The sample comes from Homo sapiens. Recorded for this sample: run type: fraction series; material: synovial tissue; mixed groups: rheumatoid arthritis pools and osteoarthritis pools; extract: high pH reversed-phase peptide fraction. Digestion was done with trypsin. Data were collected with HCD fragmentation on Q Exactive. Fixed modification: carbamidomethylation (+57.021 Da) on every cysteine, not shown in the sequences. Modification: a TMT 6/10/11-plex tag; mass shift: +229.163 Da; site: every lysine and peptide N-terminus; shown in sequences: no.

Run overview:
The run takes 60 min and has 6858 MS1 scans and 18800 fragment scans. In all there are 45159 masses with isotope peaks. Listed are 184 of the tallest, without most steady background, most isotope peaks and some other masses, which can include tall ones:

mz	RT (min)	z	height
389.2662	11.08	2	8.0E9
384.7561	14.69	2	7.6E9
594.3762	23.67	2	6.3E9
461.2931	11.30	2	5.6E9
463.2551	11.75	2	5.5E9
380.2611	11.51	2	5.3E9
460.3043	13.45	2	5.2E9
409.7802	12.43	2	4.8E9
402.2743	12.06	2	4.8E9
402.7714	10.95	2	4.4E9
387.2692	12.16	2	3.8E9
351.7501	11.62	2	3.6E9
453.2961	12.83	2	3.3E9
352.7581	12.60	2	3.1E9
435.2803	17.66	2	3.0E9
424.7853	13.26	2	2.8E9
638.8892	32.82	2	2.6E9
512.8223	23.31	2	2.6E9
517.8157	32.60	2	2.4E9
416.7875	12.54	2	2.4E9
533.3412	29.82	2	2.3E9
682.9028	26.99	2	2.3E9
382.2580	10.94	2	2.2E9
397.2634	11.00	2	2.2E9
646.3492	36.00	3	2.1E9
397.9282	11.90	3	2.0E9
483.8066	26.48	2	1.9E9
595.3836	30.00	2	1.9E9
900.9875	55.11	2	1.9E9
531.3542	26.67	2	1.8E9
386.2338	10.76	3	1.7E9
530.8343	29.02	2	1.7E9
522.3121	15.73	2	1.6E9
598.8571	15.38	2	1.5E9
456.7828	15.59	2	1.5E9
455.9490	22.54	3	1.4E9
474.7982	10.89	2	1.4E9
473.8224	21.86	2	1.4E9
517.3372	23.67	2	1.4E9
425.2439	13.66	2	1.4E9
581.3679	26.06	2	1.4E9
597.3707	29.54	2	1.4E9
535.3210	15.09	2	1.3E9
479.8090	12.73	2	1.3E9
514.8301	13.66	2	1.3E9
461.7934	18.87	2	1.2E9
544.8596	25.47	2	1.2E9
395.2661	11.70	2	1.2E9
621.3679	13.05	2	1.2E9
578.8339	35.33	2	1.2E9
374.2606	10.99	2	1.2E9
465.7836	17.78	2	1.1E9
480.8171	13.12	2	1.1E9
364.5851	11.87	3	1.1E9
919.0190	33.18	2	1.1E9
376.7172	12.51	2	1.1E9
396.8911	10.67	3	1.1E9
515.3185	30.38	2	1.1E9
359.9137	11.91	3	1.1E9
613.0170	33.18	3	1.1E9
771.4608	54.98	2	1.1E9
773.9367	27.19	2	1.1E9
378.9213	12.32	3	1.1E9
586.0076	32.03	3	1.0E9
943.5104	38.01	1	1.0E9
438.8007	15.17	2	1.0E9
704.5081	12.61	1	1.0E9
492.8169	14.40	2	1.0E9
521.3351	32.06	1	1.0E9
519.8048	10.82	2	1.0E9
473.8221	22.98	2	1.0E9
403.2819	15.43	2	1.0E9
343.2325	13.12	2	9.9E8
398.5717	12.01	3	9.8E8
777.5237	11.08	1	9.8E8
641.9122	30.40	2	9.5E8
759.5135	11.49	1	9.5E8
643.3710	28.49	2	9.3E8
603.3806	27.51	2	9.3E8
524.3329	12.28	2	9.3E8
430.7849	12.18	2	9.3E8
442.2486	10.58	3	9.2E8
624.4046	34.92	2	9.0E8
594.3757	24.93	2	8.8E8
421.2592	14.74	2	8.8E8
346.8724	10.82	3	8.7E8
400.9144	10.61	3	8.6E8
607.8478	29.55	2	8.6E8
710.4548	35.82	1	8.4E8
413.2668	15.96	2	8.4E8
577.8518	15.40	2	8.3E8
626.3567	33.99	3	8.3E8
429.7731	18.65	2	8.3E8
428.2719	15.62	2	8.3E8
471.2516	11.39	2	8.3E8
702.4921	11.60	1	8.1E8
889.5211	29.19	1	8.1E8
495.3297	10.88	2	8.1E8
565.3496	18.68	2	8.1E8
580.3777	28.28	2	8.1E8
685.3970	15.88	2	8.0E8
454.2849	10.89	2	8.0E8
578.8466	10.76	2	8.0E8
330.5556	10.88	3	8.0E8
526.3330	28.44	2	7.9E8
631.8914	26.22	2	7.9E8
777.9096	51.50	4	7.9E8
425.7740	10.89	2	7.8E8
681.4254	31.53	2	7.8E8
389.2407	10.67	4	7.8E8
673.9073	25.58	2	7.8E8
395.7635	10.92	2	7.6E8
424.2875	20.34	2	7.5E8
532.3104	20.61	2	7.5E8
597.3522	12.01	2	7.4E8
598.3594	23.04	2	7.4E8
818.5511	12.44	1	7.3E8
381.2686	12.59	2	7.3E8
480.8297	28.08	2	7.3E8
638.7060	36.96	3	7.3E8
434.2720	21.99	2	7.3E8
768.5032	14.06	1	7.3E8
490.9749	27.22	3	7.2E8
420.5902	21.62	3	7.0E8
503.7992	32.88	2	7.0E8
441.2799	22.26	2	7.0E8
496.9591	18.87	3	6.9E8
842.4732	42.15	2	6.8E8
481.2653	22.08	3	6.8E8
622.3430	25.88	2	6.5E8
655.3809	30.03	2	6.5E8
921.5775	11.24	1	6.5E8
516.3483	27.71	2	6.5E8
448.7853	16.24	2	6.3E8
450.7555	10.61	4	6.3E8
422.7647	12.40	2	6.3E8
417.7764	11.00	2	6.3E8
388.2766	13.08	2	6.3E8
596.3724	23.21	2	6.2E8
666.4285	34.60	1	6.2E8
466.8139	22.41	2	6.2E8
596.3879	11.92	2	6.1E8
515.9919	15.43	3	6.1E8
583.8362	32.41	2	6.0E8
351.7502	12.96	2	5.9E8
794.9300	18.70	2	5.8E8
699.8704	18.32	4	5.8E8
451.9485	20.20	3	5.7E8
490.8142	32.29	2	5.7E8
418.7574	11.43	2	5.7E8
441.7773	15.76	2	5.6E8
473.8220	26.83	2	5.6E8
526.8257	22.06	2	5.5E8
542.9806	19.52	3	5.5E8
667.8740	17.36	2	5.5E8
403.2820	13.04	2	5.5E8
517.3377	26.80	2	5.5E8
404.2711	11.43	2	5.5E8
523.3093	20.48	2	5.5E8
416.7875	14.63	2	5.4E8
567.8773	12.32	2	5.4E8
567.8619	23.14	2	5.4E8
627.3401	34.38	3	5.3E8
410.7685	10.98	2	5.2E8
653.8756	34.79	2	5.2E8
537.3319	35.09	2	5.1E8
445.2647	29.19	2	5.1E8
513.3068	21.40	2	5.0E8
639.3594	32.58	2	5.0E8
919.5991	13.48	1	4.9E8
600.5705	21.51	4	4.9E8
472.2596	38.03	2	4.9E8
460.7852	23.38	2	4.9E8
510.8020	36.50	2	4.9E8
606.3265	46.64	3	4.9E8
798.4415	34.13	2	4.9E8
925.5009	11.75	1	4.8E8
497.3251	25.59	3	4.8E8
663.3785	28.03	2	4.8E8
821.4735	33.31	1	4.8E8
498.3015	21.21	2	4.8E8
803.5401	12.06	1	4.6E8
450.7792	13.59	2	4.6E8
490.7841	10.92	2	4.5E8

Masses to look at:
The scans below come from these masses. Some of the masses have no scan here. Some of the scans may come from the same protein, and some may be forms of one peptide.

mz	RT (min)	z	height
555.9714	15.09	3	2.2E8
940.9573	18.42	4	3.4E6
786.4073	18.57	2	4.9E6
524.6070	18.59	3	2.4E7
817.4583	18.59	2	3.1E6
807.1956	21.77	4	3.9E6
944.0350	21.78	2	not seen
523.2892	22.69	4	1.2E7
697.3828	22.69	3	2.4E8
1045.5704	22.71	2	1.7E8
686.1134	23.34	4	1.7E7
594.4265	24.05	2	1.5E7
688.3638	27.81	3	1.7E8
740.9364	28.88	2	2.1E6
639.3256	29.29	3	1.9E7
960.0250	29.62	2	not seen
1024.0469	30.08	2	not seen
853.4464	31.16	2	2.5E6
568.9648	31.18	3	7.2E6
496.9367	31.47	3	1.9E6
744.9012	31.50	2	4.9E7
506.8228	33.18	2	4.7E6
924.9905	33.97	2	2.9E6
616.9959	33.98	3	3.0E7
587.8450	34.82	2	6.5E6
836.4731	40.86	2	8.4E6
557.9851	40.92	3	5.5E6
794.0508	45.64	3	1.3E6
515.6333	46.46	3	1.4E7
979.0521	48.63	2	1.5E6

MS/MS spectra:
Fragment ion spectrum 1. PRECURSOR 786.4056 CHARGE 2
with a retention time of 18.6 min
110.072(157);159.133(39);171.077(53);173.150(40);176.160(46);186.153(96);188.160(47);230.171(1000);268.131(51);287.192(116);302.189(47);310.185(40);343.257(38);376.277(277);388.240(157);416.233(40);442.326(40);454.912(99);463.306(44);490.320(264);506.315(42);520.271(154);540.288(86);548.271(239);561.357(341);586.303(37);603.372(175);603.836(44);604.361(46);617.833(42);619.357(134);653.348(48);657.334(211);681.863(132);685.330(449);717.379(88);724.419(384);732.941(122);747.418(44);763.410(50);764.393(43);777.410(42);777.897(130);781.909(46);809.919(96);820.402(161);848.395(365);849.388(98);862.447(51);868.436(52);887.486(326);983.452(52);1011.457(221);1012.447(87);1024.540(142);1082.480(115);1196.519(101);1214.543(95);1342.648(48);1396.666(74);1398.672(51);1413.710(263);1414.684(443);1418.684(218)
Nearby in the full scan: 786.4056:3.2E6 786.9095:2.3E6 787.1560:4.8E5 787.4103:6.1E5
What it could be:
#1 GTCHYYANK (0.99)
From: Collagen alpha-2(IV) chain (COL4A2, P08572)
Fragment annotation:
imm. H 110.072
intact tag 230.171
b1 287.192
y1 376.277
b2 388.240
y2 490.320
a3 520.271
b3 548.271
y3 561.357
a4 657.334
b4 685.330
y4 724.419
prec-NH3++ 777.897
a5 820.402
b5 848.395
y5 887.486
b6 1011.457
y6 1024.540

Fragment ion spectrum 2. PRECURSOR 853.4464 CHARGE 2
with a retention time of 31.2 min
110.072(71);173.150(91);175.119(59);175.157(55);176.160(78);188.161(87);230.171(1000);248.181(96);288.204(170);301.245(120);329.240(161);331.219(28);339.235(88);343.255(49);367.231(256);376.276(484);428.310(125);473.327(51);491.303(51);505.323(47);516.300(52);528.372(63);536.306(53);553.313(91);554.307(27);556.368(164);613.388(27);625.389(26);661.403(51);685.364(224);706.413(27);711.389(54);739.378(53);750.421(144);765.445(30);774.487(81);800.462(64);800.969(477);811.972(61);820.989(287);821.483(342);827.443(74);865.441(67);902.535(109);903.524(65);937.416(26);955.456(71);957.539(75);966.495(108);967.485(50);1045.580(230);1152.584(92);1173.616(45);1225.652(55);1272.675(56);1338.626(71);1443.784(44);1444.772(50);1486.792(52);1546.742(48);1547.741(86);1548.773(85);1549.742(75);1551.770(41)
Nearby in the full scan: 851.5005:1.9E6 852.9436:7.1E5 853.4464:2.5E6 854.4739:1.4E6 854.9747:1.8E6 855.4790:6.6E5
What it could be:
#1 HWWTDSSAEK selected as M+1 (0.99)
From: Collagen alpha-1(III) chain (COL3A1, P02461)
Fragment annotation:
imm. H 110.072
intact tag 230.171
a1 339.235
b1 367.231
y1 376.276
y2 505.323
b2 553.313
a3 711.389
b3 739.378
y5 750.421
y6 865.441
b5 955.456
y7 966.495
y8 1152.584

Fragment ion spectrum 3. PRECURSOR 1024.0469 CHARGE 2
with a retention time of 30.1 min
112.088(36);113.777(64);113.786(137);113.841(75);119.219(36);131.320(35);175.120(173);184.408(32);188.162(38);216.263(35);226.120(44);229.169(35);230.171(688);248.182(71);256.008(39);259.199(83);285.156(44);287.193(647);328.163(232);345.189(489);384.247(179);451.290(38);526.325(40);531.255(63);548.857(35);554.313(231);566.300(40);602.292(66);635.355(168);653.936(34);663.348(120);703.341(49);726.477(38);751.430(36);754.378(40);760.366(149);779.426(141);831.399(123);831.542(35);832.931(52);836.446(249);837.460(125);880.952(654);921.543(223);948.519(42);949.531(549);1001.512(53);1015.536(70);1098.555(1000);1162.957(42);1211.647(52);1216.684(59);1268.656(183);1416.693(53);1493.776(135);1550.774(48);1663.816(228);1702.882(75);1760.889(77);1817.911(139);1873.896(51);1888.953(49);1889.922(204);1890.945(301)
What it could be:
#1 GPP(+15.99)GPQGLPGLAGTAGEP(+15.99)GR (0.75)
From: Collagen alpha-1(III) chain (COL3A1, P02461), if the peptide is right
Fragment annotation:
imm. R-NH3 112.088
y1 175.120
internal PQ 226.120
intact tag 230.171
a1 259.199
b1 287.193
y3-NH3 328.163
y3 345.189
b2 384.247
y5 531.255
b4 554.313
y6 602.292
y7 703.341
a6 751.430
y8 760.366
b6 779.426
y9 831.399
b7 836.446
y19++ 880.952
a8 921.543
b8 949.531
y11 1001.512
prec-NH3++ 1015.536
y12 1098.555
y13 1211.647
b11 1216.684
y14 1268.656
y16 1493.776
y17 1550.774
y18 1663.816
b17 1702.882
y19 1760.889

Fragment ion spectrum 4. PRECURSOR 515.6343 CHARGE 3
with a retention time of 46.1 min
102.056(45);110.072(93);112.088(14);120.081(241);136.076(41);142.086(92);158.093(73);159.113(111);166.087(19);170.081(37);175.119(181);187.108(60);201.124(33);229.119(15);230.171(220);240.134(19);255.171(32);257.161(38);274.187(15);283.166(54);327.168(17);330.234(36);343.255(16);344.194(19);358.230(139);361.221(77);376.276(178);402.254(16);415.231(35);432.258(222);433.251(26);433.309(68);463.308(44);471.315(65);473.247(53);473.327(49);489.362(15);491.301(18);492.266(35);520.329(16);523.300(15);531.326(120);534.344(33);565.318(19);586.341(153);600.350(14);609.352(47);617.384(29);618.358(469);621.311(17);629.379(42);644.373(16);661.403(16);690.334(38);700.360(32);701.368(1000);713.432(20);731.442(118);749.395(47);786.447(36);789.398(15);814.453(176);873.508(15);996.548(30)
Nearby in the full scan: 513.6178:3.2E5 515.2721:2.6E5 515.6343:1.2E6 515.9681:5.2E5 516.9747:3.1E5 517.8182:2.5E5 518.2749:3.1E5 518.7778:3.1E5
What it could be:
#1 QIDDILSVASVR (0.99)
From: Aldo-keto reductase family 1 member A1 (AKR1A1, P14550)
Fragment annotation:
imm. R-NH3 112.088
y1-NH3 158.093
internal SV-CO 159.113
y1 175.119
internal SV 187.108
internal LS 201.124
internal ID 229.119
intact tag 230.171
y2-NH3 257.161
y2 274.187
a1 330.234
y3-NH3 344.194
b1 358.230
y3 361.221
y4-NH3 415.231
y4 432.258
b2 471.315
y5 531.326
b3 586.341
y6-H2O 600.350
y6 618.358
b4 701.368
y7-H2O 713.432
y7 731.442
b5 814.453

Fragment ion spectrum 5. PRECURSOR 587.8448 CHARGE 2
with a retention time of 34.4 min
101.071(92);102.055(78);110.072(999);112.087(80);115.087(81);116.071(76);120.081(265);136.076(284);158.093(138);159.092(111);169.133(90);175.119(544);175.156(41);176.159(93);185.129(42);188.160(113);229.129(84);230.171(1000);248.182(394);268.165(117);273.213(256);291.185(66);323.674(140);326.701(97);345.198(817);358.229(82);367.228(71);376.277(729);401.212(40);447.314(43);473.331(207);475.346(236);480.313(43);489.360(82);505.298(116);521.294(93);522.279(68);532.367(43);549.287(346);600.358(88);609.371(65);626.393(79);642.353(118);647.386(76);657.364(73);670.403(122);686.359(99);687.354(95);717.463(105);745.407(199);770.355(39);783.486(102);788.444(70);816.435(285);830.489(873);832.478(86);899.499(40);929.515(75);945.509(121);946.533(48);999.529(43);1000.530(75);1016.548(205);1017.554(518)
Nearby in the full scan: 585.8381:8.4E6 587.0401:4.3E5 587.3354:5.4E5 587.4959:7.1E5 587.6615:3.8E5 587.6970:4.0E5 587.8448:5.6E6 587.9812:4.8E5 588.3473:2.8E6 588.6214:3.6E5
What it could be:
#1 N(+0.98)GFPVALAR (0.99)
From: Myeloperoxidase (MPO, P05164)
Fragment annotation:
imm. R-NH3 112.087
imm. F 120.081
y1-NH3 158.093
y1 175.119
y2-NH3 229.129
intact tag 230.171
internal PVA 268.165
b1 345.198
a3 521.294
b3 549.287
y6-NH3 609.371
y6 626.393
b5 745.407
a6 788.444
b6 816.435
y8 830.489
b7 929.515

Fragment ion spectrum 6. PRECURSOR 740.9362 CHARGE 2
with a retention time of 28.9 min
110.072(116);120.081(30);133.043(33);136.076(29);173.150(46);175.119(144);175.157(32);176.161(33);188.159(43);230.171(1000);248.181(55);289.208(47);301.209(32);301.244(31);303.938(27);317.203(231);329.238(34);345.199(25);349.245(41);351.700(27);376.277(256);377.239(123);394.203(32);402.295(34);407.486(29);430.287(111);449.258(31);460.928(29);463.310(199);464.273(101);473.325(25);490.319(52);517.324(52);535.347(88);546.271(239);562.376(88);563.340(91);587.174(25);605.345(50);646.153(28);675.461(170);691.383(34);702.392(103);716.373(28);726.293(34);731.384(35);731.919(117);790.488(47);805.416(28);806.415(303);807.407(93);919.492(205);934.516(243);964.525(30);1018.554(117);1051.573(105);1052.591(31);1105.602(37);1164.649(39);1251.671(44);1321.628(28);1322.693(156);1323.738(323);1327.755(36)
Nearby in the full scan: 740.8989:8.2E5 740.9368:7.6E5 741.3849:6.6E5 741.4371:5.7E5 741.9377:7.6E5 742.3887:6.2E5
What it could be:
#1 SISSSDLVSK (0.99)
From: Vacuolar protein sorting-associated protein 4B (VPS4B, O75351)
Fragment annotation:
intact tag 230.171
a1 289.208
b1 317.203
y1 376.277
a2 402.295
b2 430.287
y2 463.310
b3 517.324
y3 562.376
y4 675.461
b5 691.383
prec-H2O++ 731.919
y5 790.488
b6 806.415
b7 919.492
b8 1018.554
y8 1051.573
b9 1105.602
y9 1164.649

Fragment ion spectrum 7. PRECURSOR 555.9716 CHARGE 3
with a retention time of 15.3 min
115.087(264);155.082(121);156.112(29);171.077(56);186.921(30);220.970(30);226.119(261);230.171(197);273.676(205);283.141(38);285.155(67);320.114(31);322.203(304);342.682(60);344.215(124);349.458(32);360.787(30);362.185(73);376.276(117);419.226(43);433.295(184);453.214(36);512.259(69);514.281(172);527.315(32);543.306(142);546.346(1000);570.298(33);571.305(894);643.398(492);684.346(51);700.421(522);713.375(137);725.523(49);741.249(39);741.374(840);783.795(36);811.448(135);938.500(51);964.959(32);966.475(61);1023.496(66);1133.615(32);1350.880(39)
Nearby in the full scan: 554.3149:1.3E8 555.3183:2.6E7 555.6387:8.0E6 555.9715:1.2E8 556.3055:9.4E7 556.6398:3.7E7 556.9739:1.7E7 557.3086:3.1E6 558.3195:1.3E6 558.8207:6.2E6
What it could be:
#1 GGP(+15.99)GGP(+15.99)GPQGPP(+15.99)GK (0.75)
From: Collagen alpha-1(III) chain (COL3A1, P02461), if the peptide is right
Fragment annotation:
internal GP 155.082
internal GP(+15.99) 171.077
internal PQ 226.119
intact tag 230.171
y3++ 273.676
internal GPQ 283.141
y4++ 322.203
b2 344.215
y1 376.276
y2 433.295
b4 514.281
a5 543.306
y3 546.346
b5 571.305
y4 643.398
b6 684.346
y5 700.421
a7 713.375
b7 741.374
y6-NH3 811.448
b9 966.475
b10 1023.496

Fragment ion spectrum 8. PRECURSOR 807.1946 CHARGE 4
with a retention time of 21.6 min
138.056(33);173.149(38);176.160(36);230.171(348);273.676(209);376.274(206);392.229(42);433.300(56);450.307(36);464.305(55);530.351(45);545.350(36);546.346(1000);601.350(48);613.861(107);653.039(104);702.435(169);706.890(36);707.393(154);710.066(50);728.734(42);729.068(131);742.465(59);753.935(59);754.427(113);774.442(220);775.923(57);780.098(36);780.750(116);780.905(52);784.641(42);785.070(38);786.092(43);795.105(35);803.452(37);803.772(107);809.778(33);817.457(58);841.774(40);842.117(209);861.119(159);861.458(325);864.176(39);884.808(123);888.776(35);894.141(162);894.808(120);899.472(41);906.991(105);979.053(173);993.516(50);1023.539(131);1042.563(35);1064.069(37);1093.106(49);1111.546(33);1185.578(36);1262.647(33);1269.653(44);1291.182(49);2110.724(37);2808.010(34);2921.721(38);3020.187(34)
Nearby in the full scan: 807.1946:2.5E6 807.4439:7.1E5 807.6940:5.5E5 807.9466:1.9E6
What it could be:
#1 GGLGSP(+15.99)GP(+15.99)KGDKGEP(+15.99)GGPGADGVP(+15.99)GK (0.35)
From: Collagen alpha-1(III) chain (COL3A1, P02461), if the peptide is right
Fragment annotation:
intact tag 230.171
y3++ 273.676
y1 376.274
y2 433.300
y3 546.346
b5 601.350
b14+++ 653.039
y5 702.435
b11++ 707.393
b17+++ 728.734
b19+++ 780.098
b20+++ 803.772
y6 817.457
b21+++ 842.117
b22+++ 861.119
b22+++ isotope 861.458
b23+++ 894.141
y15++ 906.991
b14++ 979.053
y9 1042.563
b16++ 1064.069
b21++ 1262.647
y12 1269.653
b22++ 1291.182

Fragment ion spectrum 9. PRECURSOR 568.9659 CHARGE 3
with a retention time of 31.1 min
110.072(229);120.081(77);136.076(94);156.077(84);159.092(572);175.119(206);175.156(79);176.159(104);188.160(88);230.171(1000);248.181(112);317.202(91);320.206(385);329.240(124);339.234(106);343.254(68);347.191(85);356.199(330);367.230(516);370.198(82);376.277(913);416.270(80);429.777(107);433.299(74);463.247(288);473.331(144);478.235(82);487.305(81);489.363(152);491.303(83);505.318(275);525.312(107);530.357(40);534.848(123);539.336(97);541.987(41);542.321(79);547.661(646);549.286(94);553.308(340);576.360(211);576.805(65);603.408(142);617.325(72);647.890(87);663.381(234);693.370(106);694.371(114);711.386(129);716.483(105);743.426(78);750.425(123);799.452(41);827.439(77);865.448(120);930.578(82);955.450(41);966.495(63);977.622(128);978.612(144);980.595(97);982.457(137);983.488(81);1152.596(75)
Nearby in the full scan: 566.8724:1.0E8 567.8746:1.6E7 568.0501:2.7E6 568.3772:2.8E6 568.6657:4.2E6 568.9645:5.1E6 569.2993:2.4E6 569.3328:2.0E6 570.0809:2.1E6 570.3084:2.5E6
What it could be:
#1 HWWTDSSAEK (0.99)
From: Collagen alpha-1(III) chain (COL3A1, P02461)
Fragment annotation:
imm. H 110.072
imm. W 159.092
intact tag 230.171
a1 339.234
b1 367.230
b3++ 370.198
y1 376.277
b5++ 478.235
y2-H2O 487.305
y2 505.318
a2 525.312
b2 553.308
y3 576.360
y4 663.381
a3 711.386
y5 750.425
y6 865.448
y7 966.495

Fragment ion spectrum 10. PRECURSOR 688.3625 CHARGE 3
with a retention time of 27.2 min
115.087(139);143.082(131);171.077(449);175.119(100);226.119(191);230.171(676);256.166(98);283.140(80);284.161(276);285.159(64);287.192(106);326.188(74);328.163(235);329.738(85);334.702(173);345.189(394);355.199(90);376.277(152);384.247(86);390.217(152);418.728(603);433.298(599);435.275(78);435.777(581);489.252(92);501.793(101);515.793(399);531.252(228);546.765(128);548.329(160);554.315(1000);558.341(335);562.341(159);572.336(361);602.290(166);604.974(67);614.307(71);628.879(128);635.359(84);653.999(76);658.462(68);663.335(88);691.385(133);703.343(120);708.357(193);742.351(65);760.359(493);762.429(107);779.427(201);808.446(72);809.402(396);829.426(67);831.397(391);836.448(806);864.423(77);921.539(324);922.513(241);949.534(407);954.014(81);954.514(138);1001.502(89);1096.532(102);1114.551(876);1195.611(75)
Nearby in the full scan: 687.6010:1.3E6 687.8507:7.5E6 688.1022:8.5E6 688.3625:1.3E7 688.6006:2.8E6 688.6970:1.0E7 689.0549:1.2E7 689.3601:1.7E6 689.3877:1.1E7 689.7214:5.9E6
What it could be:
#1 GPP(+15.99)GPQGLP(+15.99)GLAGTAGEP(+15.99)GR (0.70)
From: Collagen alpha-1(III) chain (COL3A1, P02461), if the peptide is right
Fragment annotation:
y1 175.119
intact tag 230.171
internal GPQ 283.140
internal GLP(+15.99) 284.161
b1 287.192
y3-NH3 328.163
y3 345.189
internal P(+15.99)GLA 355.199
b2 384.247
y5 531.252
b4 554.315
y6 602.290
y7 703.343
y8-H2O 742.351
y8 760.359
b6 779.427
y9 831.397
b7 836.448
a8 921.539
b8 949.534
y11 1001.502
y12-H2O 1096.532
y12 1114.551

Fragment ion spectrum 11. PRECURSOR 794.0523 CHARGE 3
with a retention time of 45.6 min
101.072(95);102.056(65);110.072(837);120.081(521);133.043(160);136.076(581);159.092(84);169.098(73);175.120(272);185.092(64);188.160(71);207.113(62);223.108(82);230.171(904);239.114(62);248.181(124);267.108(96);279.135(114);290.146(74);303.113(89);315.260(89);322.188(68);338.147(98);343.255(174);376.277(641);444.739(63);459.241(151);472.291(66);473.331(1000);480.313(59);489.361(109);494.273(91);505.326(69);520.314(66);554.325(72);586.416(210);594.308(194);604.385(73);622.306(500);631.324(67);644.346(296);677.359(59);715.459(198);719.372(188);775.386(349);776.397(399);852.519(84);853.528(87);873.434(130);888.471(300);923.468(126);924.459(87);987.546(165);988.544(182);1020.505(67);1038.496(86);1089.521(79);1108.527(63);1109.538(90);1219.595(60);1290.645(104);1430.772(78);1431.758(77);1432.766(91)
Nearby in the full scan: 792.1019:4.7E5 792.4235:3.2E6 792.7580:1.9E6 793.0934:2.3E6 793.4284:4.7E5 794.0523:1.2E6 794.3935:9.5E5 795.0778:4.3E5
What it could be: unknown

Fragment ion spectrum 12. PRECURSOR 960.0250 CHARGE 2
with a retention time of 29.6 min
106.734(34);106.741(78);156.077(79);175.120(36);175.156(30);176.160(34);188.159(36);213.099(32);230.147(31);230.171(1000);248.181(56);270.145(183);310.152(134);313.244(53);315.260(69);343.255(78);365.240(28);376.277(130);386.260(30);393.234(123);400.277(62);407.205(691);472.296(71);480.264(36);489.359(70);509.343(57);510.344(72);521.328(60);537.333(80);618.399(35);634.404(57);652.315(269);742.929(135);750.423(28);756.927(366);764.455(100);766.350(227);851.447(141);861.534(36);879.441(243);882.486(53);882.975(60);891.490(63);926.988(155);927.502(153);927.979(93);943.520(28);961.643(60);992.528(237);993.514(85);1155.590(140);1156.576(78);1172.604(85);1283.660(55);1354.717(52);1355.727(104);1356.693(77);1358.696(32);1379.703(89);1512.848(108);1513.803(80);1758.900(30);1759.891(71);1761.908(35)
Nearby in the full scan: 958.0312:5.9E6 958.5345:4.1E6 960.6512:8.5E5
What it could be:
#1 YSGDNIIYKPPGH (0.99)
From: Endoplasmic reticulum resident protein 44 (ERP44, Q9BS26)
Fragment annotation:
y1 156.077
y2 213.099
intact tag 230.171
y3 310.152
a1 365.240
b1 393.234
y4 407.205
b2 480.264
internal YK 521.328
b4 652.315
b9++ 756.927
y5 764.455
b5 766.350
a6 851.447
b6 879.441
b12++ 882.486
b7 992.528
b8 1155.590
b9 1512.848

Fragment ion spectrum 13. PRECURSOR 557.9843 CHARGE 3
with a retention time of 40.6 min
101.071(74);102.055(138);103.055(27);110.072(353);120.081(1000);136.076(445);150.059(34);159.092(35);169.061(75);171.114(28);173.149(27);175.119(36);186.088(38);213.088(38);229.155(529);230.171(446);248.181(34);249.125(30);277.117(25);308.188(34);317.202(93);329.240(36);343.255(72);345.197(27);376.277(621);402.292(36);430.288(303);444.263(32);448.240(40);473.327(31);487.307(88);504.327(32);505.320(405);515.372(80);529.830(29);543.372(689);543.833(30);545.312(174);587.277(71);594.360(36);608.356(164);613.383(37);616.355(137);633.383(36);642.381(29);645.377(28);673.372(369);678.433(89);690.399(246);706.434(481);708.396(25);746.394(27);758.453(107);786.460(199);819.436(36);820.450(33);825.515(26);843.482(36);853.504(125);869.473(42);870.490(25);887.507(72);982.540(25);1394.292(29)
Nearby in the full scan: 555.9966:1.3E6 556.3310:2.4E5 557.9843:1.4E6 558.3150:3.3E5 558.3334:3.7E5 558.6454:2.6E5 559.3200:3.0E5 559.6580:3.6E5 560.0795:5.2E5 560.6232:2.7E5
What it could be:
#1 SLLYFEGQEK (0.99)
From: Collagen alpha-2(IV) chain (COL4A2, P08572)
Fragment annotation:
imm. Q 101.071
imm. E 102.055
imm. F 120.081
imm. Y 136.076
internal GQ 186.088
intact tag 230.171
internal FE-CO 249.125
internal FE 277.117
y3-H2O++ 308.188
b1 317.202
y1 376.277
a2 402.292
b2 430.288
y2-H2O 487.307
y2 505.320
a3 515.372
b3 543.372
y3-NH3 616.355
y3 633.383
y4-NH3 673.372
y4 690.399
b4 706.434
y5 819.436
a5 825.515
b5 853.504
b6 982.540

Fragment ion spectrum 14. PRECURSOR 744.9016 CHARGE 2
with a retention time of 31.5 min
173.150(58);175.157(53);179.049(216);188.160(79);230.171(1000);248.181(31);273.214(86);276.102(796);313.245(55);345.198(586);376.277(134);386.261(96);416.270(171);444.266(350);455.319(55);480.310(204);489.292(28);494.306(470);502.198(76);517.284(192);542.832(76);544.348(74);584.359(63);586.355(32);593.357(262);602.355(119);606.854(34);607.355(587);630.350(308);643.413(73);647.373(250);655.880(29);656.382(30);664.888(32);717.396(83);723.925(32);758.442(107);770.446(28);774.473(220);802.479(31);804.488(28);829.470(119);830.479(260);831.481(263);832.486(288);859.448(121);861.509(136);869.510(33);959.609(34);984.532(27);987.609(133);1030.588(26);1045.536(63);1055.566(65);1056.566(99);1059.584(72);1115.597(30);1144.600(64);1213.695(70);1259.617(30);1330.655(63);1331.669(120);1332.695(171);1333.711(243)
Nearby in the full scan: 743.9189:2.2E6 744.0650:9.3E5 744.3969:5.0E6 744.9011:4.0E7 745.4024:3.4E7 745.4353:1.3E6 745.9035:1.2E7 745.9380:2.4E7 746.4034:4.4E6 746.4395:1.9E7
What it could be:
#1 DVWKPEPC (0.99)
From: Collagen alpha-1(III) chain (COL3A1, P02461) (or a close relative)
Fragment annotation:
y1 179.049
intact tag 230.171
y2 276.102
b1 345.198
a2 416.270
b2 444.266
internal KP 455.319
b4++ 494.306
y4 502.198
b5++ 542.832
internal WK 544.348
internal KPE 584.359
a3 602.355
b6++ 607.355
b3 630.350
internal VWK 643.413
b7-NH3++ 647.373
b7++ 655.880
b7++ isotope 656.382
internal WKPE 770.446
y5 859.448
a4 959.609
b4 987.609
y6 1045.536
y7 1144.600
b6 1213.695

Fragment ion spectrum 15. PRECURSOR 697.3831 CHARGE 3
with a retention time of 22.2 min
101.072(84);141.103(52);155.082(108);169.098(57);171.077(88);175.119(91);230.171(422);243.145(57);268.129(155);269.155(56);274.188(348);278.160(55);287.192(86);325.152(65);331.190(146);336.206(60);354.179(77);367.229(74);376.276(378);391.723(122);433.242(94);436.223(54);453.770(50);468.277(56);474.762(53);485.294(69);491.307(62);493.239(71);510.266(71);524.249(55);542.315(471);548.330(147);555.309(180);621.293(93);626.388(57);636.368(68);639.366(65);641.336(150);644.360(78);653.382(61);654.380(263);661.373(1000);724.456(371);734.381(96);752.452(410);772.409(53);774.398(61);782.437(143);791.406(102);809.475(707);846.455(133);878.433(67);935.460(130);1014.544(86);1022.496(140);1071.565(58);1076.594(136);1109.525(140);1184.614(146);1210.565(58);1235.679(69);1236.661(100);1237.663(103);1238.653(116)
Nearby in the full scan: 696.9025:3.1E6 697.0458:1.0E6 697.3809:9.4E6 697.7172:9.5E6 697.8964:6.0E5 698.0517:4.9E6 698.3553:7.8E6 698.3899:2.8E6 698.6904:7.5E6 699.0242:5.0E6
What it could be:
#1 GPTGPIGPP(+15.99)GPAGQP(+15.99)GDK (0.90)
From: Collagen alpha-1(III) chain (COL3A1, P02461)
Fragment annotation:
imm. Q 101.072
internal PA-CO 141.103
internal GP 155.082
internal PA 169.098
internal P(+15.99)G 171.077
intact tag 230.171
internal GPP(+15.99) 268.129
b1 287.192
internal GPP(+15.99)G 325.152
y4++ 331.190
internal PAGQ 354.179
y1 376.276
internal PP(+15.99)GPA 436.223
b3 485.294
y2 491.307
internal PP(+15.99)GPAG 493.239
internal P(+15.99)GPAGQ 524.249
b4 542.315
y3 548.330
b5 639.366
y11++ 641.336
y4 661.373
a6 724.456
b6 752.452
y5-NH3 772.409
b7 809.475
y6 846.455
y8 1014.544
y9 1071.565
b10 1076.594
y10 1184.614

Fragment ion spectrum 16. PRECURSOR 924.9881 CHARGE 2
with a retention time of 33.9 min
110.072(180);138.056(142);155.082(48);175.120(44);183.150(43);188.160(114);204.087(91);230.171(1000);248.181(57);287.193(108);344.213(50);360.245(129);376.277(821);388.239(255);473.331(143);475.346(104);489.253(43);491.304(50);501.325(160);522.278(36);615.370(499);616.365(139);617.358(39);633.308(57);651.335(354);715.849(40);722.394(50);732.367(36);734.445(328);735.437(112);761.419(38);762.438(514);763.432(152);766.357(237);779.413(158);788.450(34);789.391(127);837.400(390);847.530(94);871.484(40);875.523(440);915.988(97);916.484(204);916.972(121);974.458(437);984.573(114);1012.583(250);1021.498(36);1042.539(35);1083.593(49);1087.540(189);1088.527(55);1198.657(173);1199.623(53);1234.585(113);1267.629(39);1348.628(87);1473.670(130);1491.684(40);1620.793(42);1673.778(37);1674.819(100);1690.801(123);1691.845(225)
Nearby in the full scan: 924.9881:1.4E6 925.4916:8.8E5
What it could be:
#1 GTINFLHADCDK (0.99)
From: Endoplasmic reticulum resident protein 44 (ERP44, Q9BS26)
Fragment annotation:
imm. H 110.072
intact tag 230.171
b1 287.193
a2 360.245
y1 376.277
b2 388.239
a3 473.331
y2 491.304
b3 501.325
b4 615.370
y3 651.335
a5 734.445
b5 762.438
y4 766.357
y5 837.400
a6 847.530
b6 875.523
prec-H2O++ 915.988
prec-NH3++ 916.484
y6 974.458
b7 1012.583
y7 1087.540
b9 1198.657

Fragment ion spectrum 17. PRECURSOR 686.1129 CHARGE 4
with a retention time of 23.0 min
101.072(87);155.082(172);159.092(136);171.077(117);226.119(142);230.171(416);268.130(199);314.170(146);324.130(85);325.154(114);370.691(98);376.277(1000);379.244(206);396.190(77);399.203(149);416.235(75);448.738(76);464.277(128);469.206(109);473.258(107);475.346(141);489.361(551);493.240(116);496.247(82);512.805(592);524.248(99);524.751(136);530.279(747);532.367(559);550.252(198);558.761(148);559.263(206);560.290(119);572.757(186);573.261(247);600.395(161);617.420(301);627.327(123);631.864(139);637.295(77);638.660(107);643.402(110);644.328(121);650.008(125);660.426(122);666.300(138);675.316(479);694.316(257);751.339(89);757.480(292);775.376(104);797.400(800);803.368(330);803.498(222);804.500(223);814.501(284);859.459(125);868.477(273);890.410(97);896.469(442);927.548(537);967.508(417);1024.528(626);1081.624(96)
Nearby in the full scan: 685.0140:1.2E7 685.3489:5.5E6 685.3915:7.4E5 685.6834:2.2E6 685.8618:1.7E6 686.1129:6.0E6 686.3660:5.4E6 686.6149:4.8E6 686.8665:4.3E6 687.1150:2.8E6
What it could be:
#1 GEGGPP(+15.99)GVAGPP(+15.99)GGSGPAGPP(+15.99)GPQGVK (0.65)
From: Collagen alpha-1(III) chain (COL3A1, P02461), if the peptide is right
Fragment annotation:
imm. Q 101.072
internal GP 155.082
internal P(+15.99)G 171.077
internal PQ 226.119
intact tag 230.171
internal GPP(+15.99) 268.130
internal GGPP(+15.99) 325.154
y1 376.277
y5++ 379.244
internal P(+15.99)GPQ 396.190
b2 416.235
y7++ 464.277
internal PP(+15.99)GGSG 469.206
b3 473.258
y2 475.346
internal PP(+15.99)GPQ 493.240
y8++ 512.805
b4 530.279
y3 532.367
b5 627.327
y4-NH3 643.402
y4 660.426
y5 757.480
b7 797.400
y6 814.501
y17++ 859.459
a8 868.477
b8 896.469
y7 927.548
b9 967.508
b10 1024.528
y9 1081.624

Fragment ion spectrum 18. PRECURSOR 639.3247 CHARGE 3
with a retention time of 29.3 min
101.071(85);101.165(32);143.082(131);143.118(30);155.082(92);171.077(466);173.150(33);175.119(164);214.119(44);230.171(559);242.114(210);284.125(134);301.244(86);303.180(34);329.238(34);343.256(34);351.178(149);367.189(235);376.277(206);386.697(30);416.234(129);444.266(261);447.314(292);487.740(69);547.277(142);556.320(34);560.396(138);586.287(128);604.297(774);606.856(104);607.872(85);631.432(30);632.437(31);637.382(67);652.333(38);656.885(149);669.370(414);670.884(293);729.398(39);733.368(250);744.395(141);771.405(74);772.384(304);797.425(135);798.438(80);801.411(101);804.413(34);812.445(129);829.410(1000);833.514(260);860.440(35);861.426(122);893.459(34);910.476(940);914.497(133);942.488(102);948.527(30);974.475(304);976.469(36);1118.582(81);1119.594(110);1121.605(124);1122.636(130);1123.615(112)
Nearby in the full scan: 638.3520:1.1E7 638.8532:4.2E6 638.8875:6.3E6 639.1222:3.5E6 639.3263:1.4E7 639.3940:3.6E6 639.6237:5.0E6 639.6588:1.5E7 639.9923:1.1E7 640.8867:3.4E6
What it could be:
#1 GEMGPAGIP(+15.99)GAP(+15.99)GLM(+15.99)GAR (0.75)
From: Collagen alpha-1(III) chain (COL3A1, P02461), if the peptide is right
Fragment annotation:
y1 175.119
intact tag 230.171
internal P(+15.99)GA 242.114
y3 303.180
y7++ 367.189
b2 416.234
y10++ 487.740
b3 547.277
y6-CH4SO 556.320
b4-H2O 586.287
b4 604.297
y7-CH4SO 669.370
y7 733.368
a6 744.395
b6 772.384
y9-CH4SO 797.425
a7 801.411
y8 804.413
b7 829.410
y9 861.426
y10-CH4SO 910.476
a8 914.497
b8 942.488
y10 974.475

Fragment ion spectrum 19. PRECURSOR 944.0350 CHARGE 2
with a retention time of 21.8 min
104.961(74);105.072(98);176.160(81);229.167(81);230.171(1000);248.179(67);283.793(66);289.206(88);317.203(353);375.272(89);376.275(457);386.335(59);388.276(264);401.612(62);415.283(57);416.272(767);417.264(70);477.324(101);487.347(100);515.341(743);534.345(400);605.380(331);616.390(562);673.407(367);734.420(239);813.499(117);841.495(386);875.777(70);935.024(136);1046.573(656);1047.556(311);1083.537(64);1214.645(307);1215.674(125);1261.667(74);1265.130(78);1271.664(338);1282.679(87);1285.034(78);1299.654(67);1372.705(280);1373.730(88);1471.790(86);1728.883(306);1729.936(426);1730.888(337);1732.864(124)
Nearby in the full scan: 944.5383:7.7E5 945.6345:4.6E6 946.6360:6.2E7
What it could be:
#1 SVVTGPAPSQEAGTK (0.99)
From: Protein-glutamine gamma-glutamyltransferase 2 (TGM2, P21980)
Fragment annotation:
intact tag 230.171
a1 289.206
b1 317.203
y1 376.275
a2 388.276
b2 416.272
y2 477.324
a3 487.347
b3 515.341
y3 534.345
y4 605.380
b4 616.390
b5 673.407
y5 734.420
a7 813.499
b7 841.495
prec-H2O++ 935.024
y8 1046.573
y10 1214.645
y11 1271.664
b11 1282.679
y12 1372.705
y13 1471.790

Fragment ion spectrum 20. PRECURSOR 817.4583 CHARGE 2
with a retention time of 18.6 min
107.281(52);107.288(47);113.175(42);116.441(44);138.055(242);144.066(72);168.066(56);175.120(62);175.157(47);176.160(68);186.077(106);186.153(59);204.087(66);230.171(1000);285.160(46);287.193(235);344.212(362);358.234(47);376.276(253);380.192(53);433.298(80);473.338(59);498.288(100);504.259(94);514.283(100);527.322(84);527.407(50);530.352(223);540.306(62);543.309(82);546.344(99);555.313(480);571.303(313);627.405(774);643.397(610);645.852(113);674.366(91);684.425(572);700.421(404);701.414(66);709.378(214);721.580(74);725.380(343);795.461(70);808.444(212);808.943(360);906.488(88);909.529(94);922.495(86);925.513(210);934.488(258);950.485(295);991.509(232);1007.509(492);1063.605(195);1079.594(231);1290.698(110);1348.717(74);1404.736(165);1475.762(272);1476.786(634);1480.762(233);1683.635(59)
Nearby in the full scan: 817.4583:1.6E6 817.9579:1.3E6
What it could be:
#1 GGPGGP(+15.99)GPQGPPGK (0.60)
#2 GGP(+15.99)GGPGPQGPPGK (0.10)
Positional isomers that this scan does not fully resolve.
From: Collagen alpha-1(III) chain (COL3A1, P02461), if the peptide is right
Fragment annotation (top candidate):
intact tag 230.171
b1 287.193
b2 344.212
y1 376.276
internal PQGP 380.192
y2 433.298
b4 498.288
y3 530.352
y9++ 540.306
b5 555.313
y4 627.405
y12++ 645.852
y13++ 674.366
y5 684.425
b7 725.380
y6-NH3 795.461
prec-H2O++ 808.444
prec-NH3++ 808.943
y7 909.529
a9 922.495
b9 950.485
b10 1007.509
y9 1079.594
y12 1290.698

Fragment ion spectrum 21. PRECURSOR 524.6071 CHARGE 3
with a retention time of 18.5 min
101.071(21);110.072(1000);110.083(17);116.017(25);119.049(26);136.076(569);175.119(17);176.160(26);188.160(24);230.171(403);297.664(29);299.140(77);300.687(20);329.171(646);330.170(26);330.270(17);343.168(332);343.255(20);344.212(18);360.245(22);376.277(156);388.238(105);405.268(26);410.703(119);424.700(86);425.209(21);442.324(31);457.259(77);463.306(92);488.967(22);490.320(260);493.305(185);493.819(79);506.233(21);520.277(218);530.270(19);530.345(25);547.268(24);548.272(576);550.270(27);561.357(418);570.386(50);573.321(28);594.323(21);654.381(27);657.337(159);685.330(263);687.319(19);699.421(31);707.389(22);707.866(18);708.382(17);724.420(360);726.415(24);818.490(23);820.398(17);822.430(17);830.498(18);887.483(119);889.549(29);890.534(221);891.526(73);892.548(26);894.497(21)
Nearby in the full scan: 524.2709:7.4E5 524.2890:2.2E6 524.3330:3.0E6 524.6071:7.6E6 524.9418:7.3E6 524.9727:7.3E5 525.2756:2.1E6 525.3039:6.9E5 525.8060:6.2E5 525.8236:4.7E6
The same neutral mass as scan 1, at another charge and at about the same time. The peaks in common include that scan's b2, b3, b4, y1, y2, y3, y4 and y5.
What it could be:
#1 GTCHYYANK (0.99)
From: Collagen alpha-2(IV) chain (COL4A2, P08572)
Fragment annotation:
imm. H 110.072
imm. Y 136.076
intact tag 230.171
b4++ 343.168
a2 360.245
y1 376.277
b2 388.238
b5++ 424.700
y2 490.320
b6++ 506.233
a3 520.277
b3 548.272
y3 561.357
a4 657.337
b4 685.330
y4-NH3 707.389
y4 724.420
y5 887.483

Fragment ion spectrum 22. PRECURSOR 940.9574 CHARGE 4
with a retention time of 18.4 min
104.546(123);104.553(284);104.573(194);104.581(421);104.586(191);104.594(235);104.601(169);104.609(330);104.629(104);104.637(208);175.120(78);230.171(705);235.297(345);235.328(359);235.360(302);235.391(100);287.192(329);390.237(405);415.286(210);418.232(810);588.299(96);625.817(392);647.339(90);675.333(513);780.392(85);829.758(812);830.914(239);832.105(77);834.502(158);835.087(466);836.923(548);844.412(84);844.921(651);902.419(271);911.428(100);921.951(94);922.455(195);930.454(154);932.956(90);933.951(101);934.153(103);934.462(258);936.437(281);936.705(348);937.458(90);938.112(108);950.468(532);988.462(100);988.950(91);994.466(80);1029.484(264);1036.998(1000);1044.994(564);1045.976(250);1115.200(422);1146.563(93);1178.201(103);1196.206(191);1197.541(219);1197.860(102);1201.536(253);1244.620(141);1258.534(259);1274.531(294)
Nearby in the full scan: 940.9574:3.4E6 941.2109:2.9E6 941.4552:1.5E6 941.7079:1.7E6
What it could be:
#1 GMP(+15.99)GSP(+15.99)GGP(+15.99)GSDGKPGPP(+15.99)GSQGESGRP(+15.99)GPP(+15.99)GPSGPR (0.30)
From: Collagen alpha-1(III) chain (COL3A1, P02461), if the peptide is right
Fragment annotation:
y1 175.120
intact tag 230.171
b1 287.192
a2 390.237
internal GK 415.286
b2 418.232
b4 588.299
y13++ 625.817
a5 647.339
b5 675.333
y8 780.392
y24+++ 829.758
b14++ 844.921
b8 902.419
y19++ 911.428
b16++ 921.951
b16++ isotope 922.455
prec-H2O++++ 936.437
prec-NH3++++ 936.705
y10 950.468
y21++ 988.462
b28+++ 994.466
y31+++ 1029.484
y22++ 1036.998
y34+++ 1115.200
y12-NH3 1146.563
b12 1274.531

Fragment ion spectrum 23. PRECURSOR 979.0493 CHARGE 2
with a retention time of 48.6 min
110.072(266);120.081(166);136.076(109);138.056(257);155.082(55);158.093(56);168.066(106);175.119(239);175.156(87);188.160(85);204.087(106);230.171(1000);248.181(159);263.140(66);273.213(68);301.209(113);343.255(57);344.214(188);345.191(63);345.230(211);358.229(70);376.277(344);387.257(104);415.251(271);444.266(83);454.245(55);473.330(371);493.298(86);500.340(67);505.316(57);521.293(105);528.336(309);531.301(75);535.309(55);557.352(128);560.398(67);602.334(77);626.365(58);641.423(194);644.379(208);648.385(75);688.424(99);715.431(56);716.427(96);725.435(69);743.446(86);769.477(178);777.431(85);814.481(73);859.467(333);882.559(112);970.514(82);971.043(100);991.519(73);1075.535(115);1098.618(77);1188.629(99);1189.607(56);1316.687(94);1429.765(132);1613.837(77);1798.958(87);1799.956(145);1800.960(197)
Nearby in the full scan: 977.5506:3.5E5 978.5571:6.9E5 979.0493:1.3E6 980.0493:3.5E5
What it could be:
#1 NALLQLTDSQIADVAR (0.99)
From: U5 small nuclear ribonucleoprotein 200 kDa helicase (SNRNP200, O75643)
Fragment annotation:
y1-NH3 158.093
y1 175.119
intact tag 230.171
b1 344.214
y3 345.230
a2 387.257
b2 415.251
a3 500.340
b3 528.336
y6-H2O 626.365
b4 641.423
y6 644.379
b5 769.477
y8 859.467
b6 882.559
y10 1075.535
y11 1188.629
y12 1316.687
y13 1429.765

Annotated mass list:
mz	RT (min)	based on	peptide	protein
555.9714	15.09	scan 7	GGP(+15.99)GGP(+15.99)GPQGPP(+15.99)GK (uncertain)	COL3A1, if the peptide is right
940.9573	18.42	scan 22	GMP(+15.99)GSP(+15.99)GGP(+15.99)GSDGKPGPP(+15.99)GSQGESGRP(+15.99)GPP(+15.99)GPSGPR (only a guess)	COL3A1, if the peptide is right
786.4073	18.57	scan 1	GTCHYYANK	COL4A2
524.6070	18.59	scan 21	GTCHYYANK	COL4A2
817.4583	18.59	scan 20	GGPGGP(+15.99)GPQGPPGK (uncertain)	COL3A1, if the peptide is right
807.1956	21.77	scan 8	GGLGSP(+15.99)GP(+15.99)KGDKGEP(+15.99)GGPGADGVP(+15.99)GK (only a guess)	COL3A1, if the peptide is right
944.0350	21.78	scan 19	SVVTGPAPSQEAGTK	TGM2
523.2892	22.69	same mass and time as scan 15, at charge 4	GPTGPIGPP(+15.99)GPAGQP(+15.99)GDK	COL3A1
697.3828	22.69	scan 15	GPTGPIGPP(+15.99)GPAGQP(+15.99)GDK	COL3A1
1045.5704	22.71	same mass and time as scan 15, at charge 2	GPTGPIGPP(+15.99)GPAGQP(+15.99)GDK	COL3A1
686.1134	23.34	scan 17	GEGGPP(+15.99)GVAGPP(+15.99)GGSGPAGPP(+15.99)GPQGVK (uncertain)	COL3A1, if the peptide is right
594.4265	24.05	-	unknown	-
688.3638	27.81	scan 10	GPP(+15.99)GPQGLP(+15.99)GLAGTAGEP(+15.99)GR (uncertain)	COL3A1, if the peptide is right
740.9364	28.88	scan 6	SISSSDLVSK	VPS4B
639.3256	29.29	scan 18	GEMGPAGIP(+15.99)GAP(+15.99)GLM(+15.99)GAR (uncertain)	COL3A1, if the peptide is right
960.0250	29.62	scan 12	YSGDNIIYKPPGH	ERP44
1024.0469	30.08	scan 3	GPP(+15.99)GPQGLPGLAGTAGEP(+15.99)GR (uncertain)	COL3A1, if the peptide is right
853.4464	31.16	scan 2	HWWTDSSAEK selected as M+1	COL3A1
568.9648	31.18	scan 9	HWWTDSSAEK	COL3A1
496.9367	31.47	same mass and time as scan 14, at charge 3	DVWKPEPC	COL3A1 (or a close relative)
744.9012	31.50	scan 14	DVWKPEPC	COL3A1 (or a close relative)
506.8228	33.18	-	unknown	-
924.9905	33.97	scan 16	GTINFLHADCDK	ERP44
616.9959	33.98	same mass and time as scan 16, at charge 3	GTINFLHADCDK	ERP44
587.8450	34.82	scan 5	N(+0.98)GFPVALAR	MPO
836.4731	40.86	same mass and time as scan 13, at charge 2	SLLYFEGQEK	COL4A2
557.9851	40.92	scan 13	SLLYFEGQEK	COL4A2
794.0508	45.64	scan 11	unknown	-
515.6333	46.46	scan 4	QIDDILSVASVR	AKR1A1
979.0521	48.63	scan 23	NALLQLTDSQIADVAR	SNRNP200

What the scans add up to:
- Scans 1, 13 and 21: 2 peptides of Collagen alpha-2(IV) chain (COL4A2, P08572). These scans cover residues 1516-1525 and 1663-1671 of its 1712 residues.
- Scans 2, 9, 14 and 15: 3 peptides of Collagen alpha-1(III) chain (COL3A1, P02461). These scans cover residues 43-50, 762-779 and 1314-1323 of its 1466 residues. 1 of the peptides could also come from a close relative. Scans 3, 7, 8, 10, 17, 18, 20 and 22 may belong here too.
- Scans 12 and 16: 2 peptides of Endoplasmic reticulum resident protein 44 (ERP44, Q9BS26). These scans cover residues 204-216 and 292-303 of its 406 residues.